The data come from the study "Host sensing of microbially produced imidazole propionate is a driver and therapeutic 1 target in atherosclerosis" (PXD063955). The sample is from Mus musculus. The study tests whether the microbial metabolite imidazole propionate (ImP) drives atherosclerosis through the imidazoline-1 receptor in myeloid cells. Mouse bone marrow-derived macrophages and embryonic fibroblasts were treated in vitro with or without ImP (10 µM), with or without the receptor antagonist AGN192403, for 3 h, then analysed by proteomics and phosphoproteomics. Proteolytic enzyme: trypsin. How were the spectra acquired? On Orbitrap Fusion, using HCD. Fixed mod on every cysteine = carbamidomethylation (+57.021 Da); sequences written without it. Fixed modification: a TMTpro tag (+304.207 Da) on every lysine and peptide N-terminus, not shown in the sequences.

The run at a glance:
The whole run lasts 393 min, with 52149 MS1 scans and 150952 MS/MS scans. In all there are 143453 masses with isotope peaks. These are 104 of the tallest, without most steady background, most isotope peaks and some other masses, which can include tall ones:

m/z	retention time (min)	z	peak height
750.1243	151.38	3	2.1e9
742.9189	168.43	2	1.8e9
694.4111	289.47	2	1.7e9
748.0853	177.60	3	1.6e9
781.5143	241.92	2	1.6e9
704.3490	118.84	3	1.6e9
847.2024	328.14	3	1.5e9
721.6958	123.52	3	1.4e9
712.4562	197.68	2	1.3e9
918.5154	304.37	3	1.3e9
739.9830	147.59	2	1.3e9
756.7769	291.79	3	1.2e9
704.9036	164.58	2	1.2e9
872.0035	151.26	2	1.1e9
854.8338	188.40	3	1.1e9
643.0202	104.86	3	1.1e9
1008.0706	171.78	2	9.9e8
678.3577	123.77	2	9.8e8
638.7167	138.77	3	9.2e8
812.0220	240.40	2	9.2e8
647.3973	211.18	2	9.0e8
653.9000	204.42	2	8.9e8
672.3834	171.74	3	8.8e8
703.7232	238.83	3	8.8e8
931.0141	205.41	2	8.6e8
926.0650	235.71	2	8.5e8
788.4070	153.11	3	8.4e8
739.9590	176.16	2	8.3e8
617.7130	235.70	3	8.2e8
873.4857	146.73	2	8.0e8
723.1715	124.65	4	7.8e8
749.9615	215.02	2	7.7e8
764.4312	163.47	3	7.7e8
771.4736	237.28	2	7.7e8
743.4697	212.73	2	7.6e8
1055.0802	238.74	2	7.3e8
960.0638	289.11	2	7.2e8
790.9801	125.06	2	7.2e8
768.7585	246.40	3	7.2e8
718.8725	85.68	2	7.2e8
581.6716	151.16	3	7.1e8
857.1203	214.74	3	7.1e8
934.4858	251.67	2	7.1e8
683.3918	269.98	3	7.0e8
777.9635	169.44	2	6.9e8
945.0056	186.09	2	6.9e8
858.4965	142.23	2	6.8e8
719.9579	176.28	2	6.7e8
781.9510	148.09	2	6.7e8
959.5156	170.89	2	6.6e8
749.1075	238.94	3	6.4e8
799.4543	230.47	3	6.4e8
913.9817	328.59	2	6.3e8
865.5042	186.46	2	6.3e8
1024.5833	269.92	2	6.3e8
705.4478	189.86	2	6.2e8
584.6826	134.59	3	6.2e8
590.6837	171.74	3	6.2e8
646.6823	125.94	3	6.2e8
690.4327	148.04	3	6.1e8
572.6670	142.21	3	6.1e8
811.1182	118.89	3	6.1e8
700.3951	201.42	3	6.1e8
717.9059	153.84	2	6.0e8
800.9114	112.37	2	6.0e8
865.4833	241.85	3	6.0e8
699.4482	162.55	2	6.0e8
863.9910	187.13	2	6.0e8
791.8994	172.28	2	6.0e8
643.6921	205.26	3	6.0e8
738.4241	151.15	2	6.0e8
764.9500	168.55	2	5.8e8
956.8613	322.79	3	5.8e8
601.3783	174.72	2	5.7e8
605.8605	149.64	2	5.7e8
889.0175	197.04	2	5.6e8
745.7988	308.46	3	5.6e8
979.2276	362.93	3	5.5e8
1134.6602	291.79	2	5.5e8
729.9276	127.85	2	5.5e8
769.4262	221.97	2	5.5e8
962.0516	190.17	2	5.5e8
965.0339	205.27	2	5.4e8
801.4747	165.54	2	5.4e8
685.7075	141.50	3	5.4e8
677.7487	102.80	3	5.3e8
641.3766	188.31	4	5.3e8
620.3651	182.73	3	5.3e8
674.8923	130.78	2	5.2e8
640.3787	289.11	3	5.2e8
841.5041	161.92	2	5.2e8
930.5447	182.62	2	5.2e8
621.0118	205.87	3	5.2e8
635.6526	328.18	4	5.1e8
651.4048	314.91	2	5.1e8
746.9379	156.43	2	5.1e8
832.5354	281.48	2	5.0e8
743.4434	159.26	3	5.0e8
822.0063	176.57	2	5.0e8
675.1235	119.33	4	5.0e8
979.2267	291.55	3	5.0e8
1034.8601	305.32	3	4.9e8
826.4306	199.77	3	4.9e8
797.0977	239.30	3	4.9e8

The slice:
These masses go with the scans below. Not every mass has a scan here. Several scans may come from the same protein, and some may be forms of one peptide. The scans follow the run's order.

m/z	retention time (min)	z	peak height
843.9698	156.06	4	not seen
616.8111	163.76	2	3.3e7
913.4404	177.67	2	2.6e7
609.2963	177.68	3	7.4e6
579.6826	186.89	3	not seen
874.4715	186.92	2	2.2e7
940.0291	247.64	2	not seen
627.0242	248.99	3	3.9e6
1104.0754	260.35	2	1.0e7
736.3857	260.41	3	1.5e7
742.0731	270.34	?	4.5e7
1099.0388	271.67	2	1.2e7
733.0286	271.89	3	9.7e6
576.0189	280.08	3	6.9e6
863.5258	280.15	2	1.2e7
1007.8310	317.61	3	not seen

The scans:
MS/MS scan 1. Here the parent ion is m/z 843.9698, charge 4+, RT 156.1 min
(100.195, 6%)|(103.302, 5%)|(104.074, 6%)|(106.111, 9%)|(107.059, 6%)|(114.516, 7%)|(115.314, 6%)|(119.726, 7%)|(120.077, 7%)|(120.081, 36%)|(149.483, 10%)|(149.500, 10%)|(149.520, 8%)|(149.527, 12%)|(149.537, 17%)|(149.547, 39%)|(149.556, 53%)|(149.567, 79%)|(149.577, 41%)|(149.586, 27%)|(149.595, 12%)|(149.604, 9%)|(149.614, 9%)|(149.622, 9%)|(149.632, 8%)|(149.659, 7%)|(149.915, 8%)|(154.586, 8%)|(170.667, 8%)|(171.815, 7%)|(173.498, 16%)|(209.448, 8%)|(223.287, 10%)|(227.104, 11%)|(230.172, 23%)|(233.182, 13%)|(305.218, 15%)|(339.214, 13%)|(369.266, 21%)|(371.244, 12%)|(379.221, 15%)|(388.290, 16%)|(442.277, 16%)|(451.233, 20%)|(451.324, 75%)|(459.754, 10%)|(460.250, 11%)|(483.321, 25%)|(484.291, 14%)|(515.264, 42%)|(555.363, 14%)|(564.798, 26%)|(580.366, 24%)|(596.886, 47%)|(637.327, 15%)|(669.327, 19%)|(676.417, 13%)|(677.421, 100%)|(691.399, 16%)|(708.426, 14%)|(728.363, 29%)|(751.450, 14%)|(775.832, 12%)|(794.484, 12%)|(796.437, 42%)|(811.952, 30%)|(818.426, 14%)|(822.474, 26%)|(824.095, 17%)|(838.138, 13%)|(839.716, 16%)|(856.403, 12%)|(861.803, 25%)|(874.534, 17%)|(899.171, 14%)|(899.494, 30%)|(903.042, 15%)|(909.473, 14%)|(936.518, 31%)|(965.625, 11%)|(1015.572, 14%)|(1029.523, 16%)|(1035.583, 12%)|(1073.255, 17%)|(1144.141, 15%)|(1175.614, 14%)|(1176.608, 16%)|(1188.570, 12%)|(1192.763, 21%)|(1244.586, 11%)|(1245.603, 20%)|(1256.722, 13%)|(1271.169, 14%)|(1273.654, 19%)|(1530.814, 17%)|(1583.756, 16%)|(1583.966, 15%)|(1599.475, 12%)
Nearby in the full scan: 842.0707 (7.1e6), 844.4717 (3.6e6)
Proposed sequence: KDDDDEEIGGPKEELIPEK
Match probability: 99%
Other contenders: nothing close
Fragment assignments: 451.324 y1; 580.366 y2; 677.421 y3; 339.214 y3 2+; 874.534 y10 2+; 903.042 y11 2+; 369.266 b1 2+; 484.291 b3 2+; 728.363 b7 2+; 824.095 b14 3+; 861.803 b15 3+; 899.494 b16 3+; 839.716 precursor-NH3 4+; 691.399 int. KEE; 305.218 cleaved tag

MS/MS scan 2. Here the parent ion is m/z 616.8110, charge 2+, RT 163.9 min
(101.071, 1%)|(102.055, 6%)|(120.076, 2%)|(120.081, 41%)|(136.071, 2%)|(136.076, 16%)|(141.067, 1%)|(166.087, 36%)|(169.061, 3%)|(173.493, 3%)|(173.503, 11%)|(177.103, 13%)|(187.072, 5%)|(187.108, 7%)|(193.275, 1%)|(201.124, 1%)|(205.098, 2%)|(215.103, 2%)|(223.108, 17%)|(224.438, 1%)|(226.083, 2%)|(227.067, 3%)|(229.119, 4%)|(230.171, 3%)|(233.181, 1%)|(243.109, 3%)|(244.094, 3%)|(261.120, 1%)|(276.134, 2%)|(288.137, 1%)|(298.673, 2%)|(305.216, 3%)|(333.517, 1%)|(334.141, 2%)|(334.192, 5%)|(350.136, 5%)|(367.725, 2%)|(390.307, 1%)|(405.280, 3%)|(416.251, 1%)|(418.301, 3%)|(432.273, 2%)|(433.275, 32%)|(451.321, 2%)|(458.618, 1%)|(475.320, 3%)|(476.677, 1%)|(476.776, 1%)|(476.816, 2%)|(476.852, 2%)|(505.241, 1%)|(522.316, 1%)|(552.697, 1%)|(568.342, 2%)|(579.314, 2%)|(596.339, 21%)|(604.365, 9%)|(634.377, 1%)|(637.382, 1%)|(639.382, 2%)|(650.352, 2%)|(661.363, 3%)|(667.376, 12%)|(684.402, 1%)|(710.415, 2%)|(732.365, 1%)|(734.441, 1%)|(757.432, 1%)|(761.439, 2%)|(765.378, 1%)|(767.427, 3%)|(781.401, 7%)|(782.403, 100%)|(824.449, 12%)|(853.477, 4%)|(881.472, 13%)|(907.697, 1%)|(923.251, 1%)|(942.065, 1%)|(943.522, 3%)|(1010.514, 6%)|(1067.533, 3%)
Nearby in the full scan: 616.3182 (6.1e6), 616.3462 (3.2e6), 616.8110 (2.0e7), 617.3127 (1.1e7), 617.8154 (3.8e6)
Proposed sequence: QYADVEGF
Match probability: 99%
Other contenders: nothing close
Fragment assignments: 166.087 y1; 223.108 y2; 433.275 b1; 596.339 b2; 667.376 b3; 782.403 b4; 881.472 b5; 1010.514 b6; 1067.533 b7; 205.098 y2-H2O; 334.141 y3-H2O; 579.314 b2-NH3; 650.352 b3-NH3; 765.378 b4-NH3; 405.280 a1; 568.342 a2; 639.382 a3; 853.477 a5; 187.072 int. AD; 187.108 int. DV-CO; 201.124 int. VE-CO; 215.103 int. DV; 229.119 int. VE; 350.136 int. YAD; 101.071 imm(Q); 102.055 imm(E); 120.081 imm(F); 136.076 imm(Y); 305.216 cleaved tag

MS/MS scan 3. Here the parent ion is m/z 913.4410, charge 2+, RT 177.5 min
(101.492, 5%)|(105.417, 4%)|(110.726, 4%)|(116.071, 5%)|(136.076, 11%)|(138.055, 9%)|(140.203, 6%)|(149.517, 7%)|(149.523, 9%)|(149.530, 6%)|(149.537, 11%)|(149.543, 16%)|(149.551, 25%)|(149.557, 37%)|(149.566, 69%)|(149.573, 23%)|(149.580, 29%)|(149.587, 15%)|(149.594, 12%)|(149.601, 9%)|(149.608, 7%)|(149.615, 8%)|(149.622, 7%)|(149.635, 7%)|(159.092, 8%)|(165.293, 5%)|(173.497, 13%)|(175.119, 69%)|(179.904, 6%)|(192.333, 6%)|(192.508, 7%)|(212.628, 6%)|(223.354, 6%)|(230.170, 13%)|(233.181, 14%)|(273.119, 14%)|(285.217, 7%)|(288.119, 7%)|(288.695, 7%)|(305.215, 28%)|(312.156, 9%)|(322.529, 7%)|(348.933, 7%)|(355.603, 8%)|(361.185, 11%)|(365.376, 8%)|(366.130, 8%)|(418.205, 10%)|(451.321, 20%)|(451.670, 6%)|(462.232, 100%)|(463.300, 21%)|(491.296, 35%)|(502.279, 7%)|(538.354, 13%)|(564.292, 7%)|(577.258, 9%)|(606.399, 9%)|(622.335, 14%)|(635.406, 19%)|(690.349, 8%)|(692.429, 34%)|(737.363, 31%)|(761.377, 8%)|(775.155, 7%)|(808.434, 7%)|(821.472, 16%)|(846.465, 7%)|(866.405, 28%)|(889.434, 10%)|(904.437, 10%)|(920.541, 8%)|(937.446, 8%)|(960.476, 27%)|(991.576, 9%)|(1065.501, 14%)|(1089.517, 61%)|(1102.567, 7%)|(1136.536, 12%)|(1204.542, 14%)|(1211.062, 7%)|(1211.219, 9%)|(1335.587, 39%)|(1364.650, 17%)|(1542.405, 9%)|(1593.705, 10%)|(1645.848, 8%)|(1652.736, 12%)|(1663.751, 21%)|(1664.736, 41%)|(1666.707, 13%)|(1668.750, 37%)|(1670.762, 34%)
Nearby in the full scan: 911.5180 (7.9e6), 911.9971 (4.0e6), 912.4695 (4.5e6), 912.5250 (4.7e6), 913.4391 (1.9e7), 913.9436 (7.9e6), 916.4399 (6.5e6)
Proposed sequence: WMDEAQALDTADR
Match probability: 99%
Other contenders: nothing close
Fragment assignments: 175.119 y1; 361.185 y3; 462.232 y4; 577.258 y5; 690.349 y6; 761.377 y7; 889.434 y8; 960.476 y9; 1089.517 y10; 1204.542 y11; 1335.587 y12; 491.296 b1; 622.335 b2; 737.363 b3; 866.405 b4; 937.446 b5; 1065.501 b6; 1136.536 b7; 1364.650 b9; 273.119 y2-NH3; 463.300 a1; 904.437 precursor-H2O 2+; 288.119 int. DTA; 159.092 imm(W); 305.215 cleaved tag

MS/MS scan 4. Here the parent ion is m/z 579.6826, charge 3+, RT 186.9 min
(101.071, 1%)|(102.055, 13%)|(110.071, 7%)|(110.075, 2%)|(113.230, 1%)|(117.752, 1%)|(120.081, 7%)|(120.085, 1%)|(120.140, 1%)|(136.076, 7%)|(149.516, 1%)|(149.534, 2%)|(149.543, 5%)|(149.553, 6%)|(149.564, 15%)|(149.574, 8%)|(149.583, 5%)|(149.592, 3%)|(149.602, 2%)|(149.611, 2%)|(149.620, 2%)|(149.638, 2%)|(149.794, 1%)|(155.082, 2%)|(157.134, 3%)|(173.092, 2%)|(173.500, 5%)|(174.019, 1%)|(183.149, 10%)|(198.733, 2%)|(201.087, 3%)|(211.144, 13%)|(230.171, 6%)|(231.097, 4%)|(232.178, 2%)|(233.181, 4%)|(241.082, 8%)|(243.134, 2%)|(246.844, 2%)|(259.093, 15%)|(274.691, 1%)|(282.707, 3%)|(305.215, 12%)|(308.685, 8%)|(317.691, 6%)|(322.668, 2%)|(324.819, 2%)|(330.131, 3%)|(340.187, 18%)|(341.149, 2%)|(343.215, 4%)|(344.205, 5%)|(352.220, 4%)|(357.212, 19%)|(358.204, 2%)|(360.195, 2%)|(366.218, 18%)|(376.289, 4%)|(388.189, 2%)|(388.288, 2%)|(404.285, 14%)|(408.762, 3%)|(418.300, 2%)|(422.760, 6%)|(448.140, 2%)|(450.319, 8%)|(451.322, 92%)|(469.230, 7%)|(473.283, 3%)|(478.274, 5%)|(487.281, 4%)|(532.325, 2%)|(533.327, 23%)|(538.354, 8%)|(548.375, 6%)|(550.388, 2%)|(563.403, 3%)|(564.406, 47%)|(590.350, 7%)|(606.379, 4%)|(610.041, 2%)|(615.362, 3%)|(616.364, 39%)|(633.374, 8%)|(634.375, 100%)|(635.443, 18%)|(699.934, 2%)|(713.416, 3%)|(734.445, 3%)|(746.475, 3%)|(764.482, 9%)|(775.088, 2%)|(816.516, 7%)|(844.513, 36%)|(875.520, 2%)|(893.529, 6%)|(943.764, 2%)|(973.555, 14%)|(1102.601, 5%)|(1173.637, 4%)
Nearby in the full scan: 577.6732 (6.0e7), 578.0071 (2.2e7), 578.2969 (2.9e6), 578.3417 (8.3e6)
Proposed sequence: VETPLEEAIK
Match probability: 99%
Other contenders: nothing close
Fragment assignments: 451.322 y1; 564.406 y2; 282.707 y2 2+; 635.443 y3; 764.482 y4; 893.529 y5; 404.285 b1; 533.327 b2; 634.375 b3; 844.513 b5; 973.555 b6; 1102.601 b7; 1173.637 b8; 746.475 y4-H2O; 875.520 y5-H2O; 616.364 b3-H2O; 713.416 b4-H2O; 376.289 a1; 606.379 a3; 816.516 a5; 173.092 int. EA-CO; 183.149 int. PL-CO; 201.087 int. EA; 211.144 int. PL; 231.097 int. ET; 241.082 int. EE-H2O; 243.134 int. LE; 259.093 int. EE; 330.131 int. EEA; 340.187 int. PLE; 469.230 int. PLEE; 102.055 imm(E); 305.215 cleaved tag

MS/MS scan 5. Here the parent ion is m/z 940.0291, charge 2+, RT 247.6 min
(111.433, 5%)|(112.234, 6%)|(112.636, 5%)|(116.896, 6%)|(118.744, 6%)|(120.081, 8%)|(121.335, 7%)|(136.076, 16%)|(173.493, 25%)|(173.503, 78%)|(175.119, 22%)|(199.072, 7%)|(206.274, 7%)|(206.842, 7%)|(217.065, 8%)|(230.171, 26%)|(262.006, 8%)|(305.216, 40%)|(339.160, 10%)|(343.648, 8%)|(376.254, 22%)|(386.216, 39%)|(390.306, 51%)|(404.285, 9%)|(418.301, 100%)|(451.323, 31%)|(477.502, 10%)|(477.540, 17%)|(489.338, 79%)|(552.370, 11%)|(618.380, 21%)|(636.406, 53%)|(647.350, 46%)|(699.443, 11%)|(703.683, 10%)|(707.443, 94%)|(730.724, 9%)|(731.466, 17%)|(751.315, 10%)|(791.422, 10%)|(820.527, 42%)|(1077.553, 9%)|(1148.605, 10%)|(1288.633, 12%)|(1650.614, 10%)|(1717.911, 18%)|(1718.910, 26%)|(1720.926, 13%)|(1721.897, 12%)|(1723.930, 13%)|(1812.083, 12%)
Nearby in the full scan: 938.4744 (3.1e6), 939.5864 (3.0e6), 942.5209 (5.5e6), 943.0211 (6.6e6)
Proposed sequence: AIELATTLDGSLTNR
Match probability: 99%
Other contenders: nothing close
Fragment assignments: 175.119 y1; 647.350 y6; 1077.553 y10; 1148.605 y11; 376.254 b1; 489.338 b2; 618.380 b3; 731.466 b4; 305.216 cleaved tag

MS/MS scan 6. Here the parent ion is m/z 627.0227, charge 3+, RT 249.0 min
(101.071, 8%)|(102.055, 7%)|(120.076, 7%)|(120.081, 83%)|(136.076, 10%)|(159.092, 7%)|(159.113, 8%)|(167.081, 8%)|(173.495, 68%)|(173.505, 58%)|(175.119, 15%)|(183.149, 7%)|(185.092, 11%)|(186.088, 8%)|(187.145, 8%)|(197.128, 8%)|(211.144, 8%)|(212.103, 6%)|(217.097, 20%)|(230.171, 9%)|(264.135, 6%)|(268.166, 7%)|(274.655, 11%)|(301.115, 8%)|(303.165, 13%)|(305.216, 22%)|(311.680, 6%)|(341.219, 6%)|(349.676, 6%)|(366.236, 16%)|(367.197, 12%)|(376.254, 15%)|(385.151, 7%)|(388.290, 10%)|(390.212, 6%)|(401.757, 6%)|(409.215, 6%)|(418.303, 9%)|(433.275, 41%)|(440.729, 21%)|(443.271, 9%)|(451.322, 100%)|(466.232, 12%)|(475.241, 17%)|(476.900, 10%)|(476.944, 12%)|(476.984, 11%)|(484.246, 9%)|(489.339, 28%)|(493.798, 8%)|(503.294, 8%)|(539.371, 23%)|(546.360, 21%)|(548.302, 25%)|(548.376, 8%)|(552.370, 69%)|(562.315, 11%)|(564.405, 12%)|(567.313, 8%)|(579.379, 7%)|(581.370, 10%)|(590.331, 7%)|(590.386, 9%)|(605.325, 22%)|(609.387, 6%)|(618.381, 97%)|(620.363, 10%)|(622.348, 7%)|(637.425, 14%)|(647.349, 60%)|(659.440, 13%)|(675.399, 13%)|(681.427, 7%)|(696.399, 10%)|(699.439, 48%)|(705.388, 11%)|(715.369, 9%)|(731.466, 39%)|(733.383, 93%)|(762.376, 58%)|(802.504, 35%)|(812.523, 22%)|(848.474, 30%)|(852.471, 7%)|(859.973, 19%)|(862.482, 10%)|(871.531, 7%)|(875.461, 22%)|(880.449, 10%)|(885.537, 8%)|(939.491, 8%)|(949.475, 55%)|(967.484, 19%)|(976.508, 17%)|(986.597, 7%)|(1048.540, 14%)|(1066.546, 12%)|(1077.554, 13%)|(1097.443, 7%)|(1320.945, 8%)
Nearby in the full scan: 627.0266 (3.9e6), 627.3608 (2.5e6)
Same neutral mass as scan 5, at another charge. Recurring here: that scan's b1, b2, b3, b4, y1, y6 and y10.
Proposed sequence: AIELATTLDGSLTNR
Match probability: 99%
Other contenders: nothing close
Fragment assignments: 175.119 y1; 390.212 y3; 503.294 y4; 590.331 y5; 647.349 y6; 762.376 y7; 875.461 y8; 976.508 y9; 1077.554 y10; 376.254 b1; 489.339 b2; 618.381 b3; 731.466 b4; 802.504 b5; 885.537 b6-H2O; 986.597 b7-H2O; 590.386 a3; 102.055 imm(E); 305.216 cleaved tag

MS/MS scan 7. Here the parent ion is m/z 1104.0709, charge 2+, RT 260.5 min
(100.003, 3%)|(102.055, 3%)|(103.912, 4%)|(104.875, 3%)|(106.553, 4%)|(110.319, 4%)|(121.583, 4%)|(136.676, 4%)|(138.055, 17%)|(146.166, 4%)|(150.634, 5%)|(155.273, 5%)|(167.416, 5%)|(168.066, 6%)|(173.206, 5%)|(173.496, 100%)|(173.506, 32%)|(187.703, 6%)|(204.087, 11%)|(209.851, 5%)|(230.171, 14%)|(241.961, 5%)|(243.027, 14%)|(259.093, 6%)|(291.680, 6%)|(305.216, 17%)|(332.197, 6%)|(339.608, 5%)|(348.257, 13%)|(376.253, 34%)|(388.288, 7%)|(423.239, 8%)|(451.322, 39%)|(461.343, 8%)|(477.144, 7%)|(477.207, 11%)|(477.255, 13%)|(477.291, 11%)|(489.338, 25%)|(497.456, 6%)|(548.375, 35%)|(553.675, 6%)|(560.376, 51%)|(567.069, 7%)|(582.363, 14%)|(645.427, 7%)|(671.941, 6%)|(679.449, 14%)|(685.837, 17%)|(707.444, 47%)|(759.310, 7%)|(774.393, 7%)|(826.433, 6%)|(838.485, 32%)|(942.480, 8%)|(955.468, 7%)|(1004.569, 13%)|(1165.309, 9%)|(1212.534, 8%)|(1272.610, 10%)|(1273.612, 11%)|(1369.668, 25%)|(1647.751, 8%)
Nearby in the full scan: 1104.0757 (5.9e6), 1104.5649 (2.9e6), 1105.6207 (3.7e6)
Proposed sequence: ALAFMPPGYEEDMK
Match probability: 99%
Other contenders: nothing close
Fragment assignments: 451.322 y1; 582.363 y2; 826.433 y4; 955.468 y5; 1272.610 y8; 1369.668 y9; 376.253 b1; 489.338 b2; 560.376 b3; 707.444 b4; 838.485 b5; 348.257 a1; 461.343 a2; 679.449 a4; 332.197 int. LAF; 102.055 imm(E); 305.216 cleaved tag; 1273.612 y8 M+1

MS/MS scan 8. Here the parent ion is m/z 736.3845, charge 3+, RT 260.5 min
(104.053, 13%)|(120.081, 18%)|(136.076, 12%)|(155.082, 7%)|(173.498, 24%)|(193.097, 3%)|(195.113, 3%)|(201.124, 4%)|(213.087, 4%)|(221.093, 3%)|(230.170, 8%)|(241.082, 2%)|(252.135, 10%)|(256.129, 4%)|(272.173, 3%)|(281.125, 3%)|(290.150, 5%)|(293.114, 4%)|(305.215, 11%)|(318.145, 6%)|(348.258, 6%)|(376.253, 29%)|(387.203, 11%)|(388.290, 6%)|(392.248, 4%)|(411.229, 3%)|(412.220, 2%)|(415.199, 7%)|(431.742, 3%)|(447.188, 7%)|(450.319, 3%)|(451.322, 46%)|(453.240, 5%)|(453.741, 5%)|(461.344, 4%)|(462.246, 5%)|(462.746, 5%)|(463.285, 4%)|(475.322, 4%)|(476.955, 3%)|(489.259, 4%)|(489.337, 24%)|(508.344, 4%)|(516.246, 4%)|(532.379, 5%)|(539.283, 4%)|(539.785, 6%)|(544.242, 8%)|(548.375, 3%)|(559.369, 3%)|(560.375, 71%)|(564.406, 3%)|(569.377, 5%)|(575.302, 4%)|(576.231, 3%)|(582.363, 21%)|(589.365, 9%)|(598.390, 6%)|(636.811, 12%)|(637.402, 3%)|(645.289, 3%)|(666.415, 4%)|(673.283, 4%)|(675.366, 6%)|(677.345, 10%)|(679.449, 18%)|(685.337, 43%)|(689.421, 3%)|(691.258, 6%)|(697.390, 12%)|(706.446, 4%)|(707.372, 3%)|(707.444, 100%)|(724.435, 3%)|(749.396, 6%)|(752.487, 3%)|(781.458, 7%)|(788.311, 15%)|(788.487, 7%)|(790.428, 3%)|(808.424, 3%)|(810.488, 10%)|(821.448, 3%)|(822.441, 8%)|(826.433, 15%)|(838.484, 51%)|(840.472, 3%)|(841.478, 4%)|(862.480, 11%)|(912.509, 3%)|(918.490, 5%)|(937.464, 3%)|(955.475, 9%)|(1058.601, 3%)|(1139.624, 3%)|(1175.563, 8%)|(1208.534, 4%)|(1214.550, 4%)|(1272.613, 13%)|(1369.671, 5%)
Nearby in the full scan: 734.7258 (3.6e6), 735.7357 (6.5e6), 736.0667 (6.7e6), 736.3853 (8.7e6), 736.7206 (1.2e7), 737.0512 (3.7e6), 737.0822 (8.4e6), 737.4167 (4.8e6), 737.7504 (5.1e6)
The same neutral mass as scan 7, at another charge and at about the same time. Recurring here: that scan's b4, b5, y1, y2, y4, y5, y8 and y9.
Proposed sequence: ALAFMPPGYEEDMK
Match probability: 99%
Other contenders: nothing close
Fragment assignments: 451.322 y1; 582.363 y2; 697.390 y3; 826.433 y4; 955.475 y5; 1175.563 y7; 1272.613 y8; 636.811 y8 2+; 1369.671 y9; 685.337 y9 2+; 376.253 b1; 489.337 b2; 560.375 b3; 707.444 b4; 838.484 b5; 808.424 y4-H2O; 937.464 y5-H2O; 348.258 a1; 461.344 a2; 532.379 a3; 679.449 a4; 810.488 a5; 155.082 int. PG; 193.097 int. GY-CO; 195.113 int. PP; 221.093 int. GY; 252.135 int. PPG; 293.114 int. YE; 318.145 int. PGY; 415.199 int. PPGY; 447.188 int. PGYE; 544.242 int. PPGYE; 576.231 int. PGYEE; 673.283 int. PPGYEE; 691.258 int. PGYEED; 104.053 imm(M); 120.081 imm(F); 136.076 imm(Y); 305.215 cleaved tag

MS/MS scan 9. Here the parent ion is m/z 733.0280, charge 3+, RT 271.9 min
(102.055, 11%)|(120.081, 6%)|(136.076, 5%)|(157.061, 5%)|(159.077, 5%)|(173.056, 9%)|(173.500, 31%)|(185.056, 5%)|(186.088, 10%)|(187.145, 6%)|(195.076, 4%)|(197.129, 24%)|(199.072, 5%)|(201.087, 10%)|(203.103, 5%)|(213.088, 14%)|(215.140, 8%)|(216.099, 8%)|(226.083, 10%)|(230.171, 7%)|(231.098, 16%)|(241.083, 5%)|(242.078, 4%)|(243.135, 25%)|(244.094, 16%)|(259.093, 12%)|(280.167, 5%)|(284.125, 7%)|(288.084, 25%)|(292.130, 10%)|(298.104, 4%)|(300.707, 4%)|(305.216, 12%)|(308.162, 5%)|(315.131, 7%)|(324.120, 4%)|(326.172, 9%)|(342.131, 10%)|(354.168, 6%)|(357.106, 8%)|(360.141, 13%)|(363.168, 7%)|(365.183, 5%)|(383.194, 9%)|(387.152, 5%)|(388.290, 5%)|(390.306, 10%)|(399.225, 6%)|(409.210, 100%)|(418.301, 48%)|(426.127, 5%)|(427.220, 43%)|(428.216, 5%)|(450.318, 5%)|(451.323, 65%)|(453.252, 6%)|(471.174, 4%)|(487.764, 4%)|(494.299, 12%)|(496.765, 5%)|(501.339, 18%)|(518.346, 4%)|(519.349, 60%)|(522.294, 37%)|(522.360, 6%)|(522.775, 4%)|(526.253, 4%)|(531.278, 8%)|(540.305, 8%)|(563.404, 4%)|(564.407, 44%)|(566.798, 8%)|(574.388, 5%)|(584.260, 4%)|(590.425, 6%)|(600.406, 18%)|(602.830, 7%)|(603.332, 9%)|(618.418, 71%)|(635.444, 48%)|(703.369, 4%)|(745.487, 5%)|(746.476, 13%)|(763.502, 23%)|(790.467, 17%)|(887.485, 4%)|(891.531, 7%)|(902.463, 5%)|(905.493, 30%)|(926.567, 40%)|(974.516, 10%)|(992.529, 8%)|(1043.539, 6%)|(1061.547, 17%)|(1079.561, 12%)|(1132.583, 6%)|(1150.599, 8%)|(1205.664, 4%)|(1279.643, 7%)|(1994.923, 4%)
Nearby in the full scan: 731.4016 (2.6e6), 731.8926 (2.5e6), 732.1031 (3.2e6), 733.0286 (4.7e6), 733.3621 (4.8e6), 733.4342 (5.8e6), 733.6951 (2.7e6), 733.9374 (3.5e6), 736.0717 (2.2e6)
Proposed sequence: ITVN(+0.98)GDSSAETEELANEI
Match probability: 95%
Other contenders: nothing close
Fragment assignments: 418.301 b1; 519.349 b2; 618.418 b3; 790.467 b5; 905.493 b6; 992.529 b7; 1079.561 b8; 1150.599 b9; 1279.643 b10; 243.135 y2-H2O; 428.216 y4-H2O; 501.339 b2-H2O; 600.406 b3-H2O; 887.485 b6-H2O; 974.516 b7-H2O; 1061.547 b8-H2O; 1132.583 b9-H2O; 390.306 a1; 590.425 a3; 288.084 int. N(+0.98)GD; 315.131 int. ANE; 342.131 int. ETE-H2O; 360.141 int. ETE; 387.152 int. VN(+0.98)GD; 102.055 imm(E); 305.216 cleaved tag

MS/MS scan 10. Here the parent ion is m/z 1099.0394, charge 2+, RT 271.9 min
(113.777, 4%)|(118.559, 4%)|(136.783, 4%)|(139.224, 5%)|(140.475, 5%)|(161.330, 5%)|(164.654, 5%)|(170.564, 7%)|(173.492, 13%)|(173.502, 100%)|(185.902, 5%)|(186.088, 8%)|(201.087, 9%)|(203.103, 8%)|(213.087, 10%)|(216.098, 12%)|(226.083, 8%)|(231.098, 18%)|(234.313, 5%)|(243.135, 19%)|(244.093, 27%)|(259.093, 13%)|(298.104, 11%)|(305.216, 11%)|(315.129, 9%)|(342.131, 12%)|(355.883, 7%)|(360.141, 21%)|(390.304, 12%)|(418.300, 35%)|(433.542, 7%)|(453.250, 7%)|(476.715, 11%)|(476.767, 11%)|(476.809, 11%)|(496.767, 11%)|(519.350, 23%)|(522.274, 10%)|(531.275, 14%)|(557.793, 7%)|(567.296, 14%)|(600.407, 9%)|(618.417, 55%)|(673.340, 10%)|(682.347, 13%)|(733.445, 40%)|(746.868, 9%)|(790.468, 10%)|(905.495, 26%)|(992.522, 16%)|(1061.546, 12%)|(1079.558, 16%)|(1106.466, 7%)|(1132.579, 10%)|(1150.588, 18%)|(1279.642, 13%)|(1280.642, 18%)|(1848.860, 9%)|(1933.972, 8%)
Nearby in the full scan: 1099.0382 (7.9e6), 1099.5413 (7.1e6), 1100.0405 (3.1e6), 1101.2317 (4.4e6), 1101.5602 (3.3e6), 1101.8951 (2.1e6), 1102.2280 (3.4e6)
The same neutral mass as scan 9, at another charge and at about the same time. Shared peaks include that scan's b2, b3, b5, b6, b7, b8, b9 and b10.
Proposed sequence: ITVN(+0.98)GDSSAETEELANEI
Match probability: 99%
Other contenders: nothing close
Fragment assignments: 418.300 b1; 519.350 b2; 618.417 b3; 733.445 b4; 790.468 b5; 905.495 b6; 992.522 b7; 1079.558 b8; 1150.588 b9; 1279.642 b10; 243.135 y2-H2O; 600.407 b3-H2O; 1061.546 b8-H2O; 1132.579 b9-H2O; 390.304 a1; 315.129 int. ANE; 342.131 int. ETE-H2O; 360.141 int. ETE; 305.216 cleaved tag; 1280.642 b10 M+1

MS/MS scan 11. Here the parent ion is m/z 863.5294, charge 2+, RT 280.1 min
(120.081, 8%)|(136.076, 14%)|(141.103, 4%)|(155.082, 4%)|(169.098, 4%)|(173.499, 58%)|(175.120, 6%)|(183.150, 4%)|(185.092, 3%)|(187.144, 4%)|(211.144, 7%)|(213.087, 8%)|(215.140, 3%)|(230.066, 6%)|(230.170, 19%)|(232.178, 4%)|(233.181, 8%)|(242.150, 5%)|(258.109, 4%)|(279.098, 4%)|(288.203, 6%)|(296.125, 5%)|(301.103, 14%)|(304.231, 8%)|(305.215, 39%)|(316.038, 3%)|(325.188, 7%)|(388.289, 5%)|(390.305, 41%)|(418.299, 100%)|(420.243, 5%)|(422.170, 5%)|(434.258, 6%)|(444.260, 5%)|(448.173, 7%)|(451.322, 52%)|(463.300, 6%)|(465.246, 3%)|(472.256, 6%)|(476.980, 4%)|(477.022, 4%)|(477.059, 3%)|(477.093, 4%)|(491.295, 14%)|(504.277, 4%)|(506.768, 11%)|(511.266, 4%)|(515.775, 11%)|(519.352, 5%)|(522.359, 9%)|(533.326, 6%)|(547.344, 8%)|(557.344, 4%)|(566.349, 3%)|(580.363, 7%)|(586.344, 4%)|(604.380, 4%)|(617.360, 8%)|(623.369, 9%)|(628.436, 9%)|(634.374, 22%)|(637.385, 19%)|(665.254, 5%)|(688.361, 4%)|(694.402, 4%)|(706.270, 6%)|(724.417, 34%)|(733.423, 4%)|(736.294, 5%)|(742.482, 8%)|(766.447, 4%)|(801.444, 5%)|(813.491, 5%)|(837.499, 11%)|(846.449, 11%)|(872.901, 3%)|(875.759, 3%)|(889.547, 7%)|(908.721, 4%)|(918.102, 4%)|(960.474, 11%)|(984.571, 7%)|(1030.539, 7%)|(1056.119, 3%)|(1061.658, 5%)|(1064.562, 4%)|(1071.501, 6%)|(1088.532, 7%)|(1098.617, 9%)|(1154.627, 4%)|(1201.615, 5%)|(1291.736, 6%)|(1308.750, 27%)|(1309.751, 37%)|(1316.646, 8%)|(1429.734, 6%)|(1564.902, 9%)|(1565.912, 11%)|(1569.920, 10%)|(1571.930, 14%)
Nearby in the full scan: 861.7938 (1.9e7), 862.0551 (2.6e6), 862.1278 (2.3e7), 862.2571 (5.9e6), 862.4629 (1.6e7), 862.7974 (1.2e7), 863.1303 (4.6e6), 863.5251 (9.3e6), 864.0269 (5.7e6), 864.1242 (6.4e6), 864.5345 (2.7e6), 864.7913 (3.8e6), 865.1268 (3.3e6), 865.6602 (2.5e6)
Proposed sequence: LPLNFLSGEK
Match probability: 90%
Other contenders: nothing close
Fragment assignments: 451.322 y1; 580.363 y2; 637.385 y3; 724.417 y4; 837.499 y5; 984.571 y6; 1098.617 y7; 1308.750 y9; 418.299 b1; 628.436 b3; 742.482 b4; 889.547 b5; 390.305 a1; 325.188 int. PLN; 472.256 int. PLNF; 120.081 imm(F); 305.215 cleaved tag; 1309.751 y9 M+1

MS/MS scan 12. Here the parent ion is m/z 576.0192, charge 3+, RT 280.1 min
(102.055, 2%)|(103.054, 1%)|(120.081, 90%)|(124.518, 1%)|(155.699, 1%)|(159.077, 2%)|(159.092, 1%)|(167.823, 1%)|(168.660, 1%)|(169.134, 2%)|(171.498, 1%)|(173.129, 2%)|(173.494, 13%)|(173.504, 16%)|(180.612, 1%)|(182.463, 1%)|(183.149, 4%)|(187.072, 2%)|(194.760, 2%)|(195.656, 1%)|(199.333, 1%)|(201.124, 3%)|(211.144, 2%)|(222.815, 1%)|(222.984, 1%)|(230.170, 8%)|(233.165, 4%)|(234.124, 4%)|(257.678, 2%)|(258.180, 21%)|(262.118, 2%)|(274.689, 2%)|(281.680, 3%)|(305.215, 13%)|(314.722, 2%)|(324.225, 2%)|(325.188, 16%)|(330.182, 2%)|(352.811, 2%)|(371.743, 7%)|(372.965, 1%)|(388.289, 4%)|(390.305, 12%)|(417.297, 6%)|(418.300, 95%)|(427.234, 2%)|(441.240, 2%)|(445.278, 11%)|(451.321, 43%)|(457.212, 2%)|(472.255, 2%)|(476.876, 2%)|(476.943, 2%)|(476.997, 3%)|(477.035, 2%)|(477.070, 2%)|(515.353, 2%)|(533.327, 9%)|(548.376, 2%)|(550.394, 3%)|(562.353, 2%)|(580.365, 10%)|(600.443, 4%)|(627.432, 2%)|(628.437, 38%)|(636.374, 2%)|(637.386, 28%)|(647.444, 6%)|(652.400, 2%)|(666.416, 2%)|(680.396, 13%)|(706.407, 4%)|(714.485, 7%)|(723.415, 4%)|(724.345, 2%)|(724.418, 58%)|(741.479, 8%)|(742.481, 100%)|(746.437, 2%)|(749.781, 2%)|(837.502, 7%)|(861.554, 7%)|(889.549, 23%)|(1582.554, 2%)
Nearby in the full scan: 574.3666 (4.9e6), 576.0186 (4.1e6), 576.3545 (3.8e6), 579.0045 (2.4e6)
The same neutral mass as scan 11, at another charge and at about the same time. Recurring here: that scan's b3, b4, b5, y1, y2, y3, y4 and y5.
Proposed sequence: LPLNFLSGEK
Match probability: 99%
Other contenders: nothing close
Fragment assignments: 451.321 y1; 580.365 y2; 637.386 y3; 724.418 y4; 837.502 y5; 418.300 b1; 515.353 b2; 628.437 b3; 742.481 b4; 889.549 b5; 562.353 y2-H2O; 281.680 y2-H2O 2+; 706.407 y4-H2O; 390.305 a1; 600.443 a3; 714.485 a4; 861.554 a5; 159.077 int. GE-CO; 173.129 int. LS-CO; 183.149 int. PL-CO; 187.072 int. GE; 201.124 int. LS; 211.144 int. PL; 234.124 int. NF-CO; 262.118 int. NF; 325.188 int. PLN; 472.255 int. PLNF; 102.055 imm(E); 120.081 imm(F); 305.215 cleaved tag

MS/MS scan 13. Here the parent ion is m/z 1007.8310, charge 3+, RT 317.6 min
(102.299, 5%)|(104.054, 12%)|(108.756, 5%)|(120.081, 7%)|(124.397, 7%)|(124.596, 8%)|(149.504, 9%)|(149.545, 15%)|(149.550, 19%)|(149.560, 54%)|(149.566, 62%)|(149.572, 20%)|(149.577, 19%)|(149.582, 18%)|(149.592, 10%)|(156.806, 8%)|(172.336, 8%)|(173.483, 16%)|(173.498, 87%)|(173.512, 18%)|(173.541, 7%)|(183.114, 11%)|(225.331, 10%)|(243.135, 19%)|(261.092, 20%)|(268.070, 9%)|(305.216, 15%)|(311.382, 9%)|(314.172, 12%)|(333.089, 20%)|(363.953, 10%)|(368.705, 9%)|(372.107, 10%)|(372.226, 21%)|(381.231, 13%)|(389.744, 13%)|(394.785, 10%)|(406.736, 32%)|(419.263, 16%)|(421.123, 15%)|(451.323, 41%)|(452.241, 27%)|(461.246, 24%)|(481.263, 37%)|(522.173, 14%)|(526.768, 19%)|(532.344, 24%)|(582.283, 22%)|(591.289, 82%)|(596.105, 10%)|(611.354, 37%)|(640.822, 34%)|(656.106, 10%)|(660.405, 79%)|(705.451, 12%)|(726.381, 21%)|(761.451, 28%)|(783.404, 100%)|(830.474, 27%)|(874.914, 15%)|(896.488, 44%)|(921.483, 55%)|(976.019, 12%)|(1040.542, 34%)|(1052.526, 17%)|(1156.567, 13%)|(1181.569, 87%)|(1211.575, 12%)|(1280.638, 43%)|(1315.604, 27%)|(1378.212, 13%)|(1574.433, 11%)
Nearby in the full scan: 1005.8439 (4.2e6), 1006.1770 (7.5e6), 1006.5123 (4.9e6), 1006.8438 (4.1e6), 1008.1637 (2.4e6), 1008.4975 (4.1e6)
Proposed sequence: NLQTCMEVLEALCDGSLGDCK
Match probability: 99%
Other contenders: nothing close
Fragment assignments: 451.323 y1; 611.354 y2; 726.381 y3; 783.404 y4; 896.488 y5; 1040.542 y7; 1315.604 y9; 419.263 b1; 532.344 b2; 660.405 b3; 761.451 b4; 921.483 b5; 1052.526 b6; 1181.569 b7; 1280.638 b8; 314.172 int. LEA; 333.089 int. CDG; 421.123 int. CME; 522.173 int. TCME; 104.054 imm(M); 305.216 cleaved tag

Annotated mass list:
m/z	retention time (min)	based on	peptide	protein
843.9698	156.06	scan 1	KDDDDEEIGGPKEELIPEK	Naa15
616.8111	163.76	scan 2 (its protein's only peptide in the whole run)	QYADVEGF	Hnrnpk (or a close relative) (rests on one peptide)
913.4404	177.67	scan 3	WMDEAQALDTADR	Naa15
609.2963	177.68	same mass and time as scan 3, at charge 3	WMDEAQALDTADR	Naa15
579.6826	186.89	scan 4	VETPLEEAIK	Naa15
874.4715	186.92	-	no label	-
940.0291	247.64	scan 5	AIELATTLDGSLTNR	Naa15
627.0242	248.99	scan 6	AIELATTLDGSLTNR	Naa15
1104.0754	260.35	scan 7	ALAFMPPGYEEDMK	Naa15
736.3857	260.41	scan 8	ALAFMPPGYEEDMK	Naa15
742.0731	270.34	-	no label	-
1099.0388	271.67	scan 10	ITVN(+0.98)GDSSAETEELANEI	Naa15
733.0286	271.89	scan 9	ITVN(+0.98)GDSSAETEELANEI	Naa15
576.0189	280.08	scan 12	LPLNFLSGEK	Naa15
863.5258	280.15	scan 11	LPLNFLSGEK	Naa15
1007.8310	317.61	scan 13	NLQTCMEVLEALCDGSLGDCK	Naa15

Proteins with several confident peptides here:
- Scans 1, 3, 4, 5, 6, 7, 8, 9, 10, 11, 12 and 13: 8 peptides of N-alpha-acetyltransferase 15, NatA auxiliary subunit (Naa15, Q80UM3). These scans cover residues 296-305, 430-442, 628-646, 650-659, 782-817 and 834-865 of its 865 residues.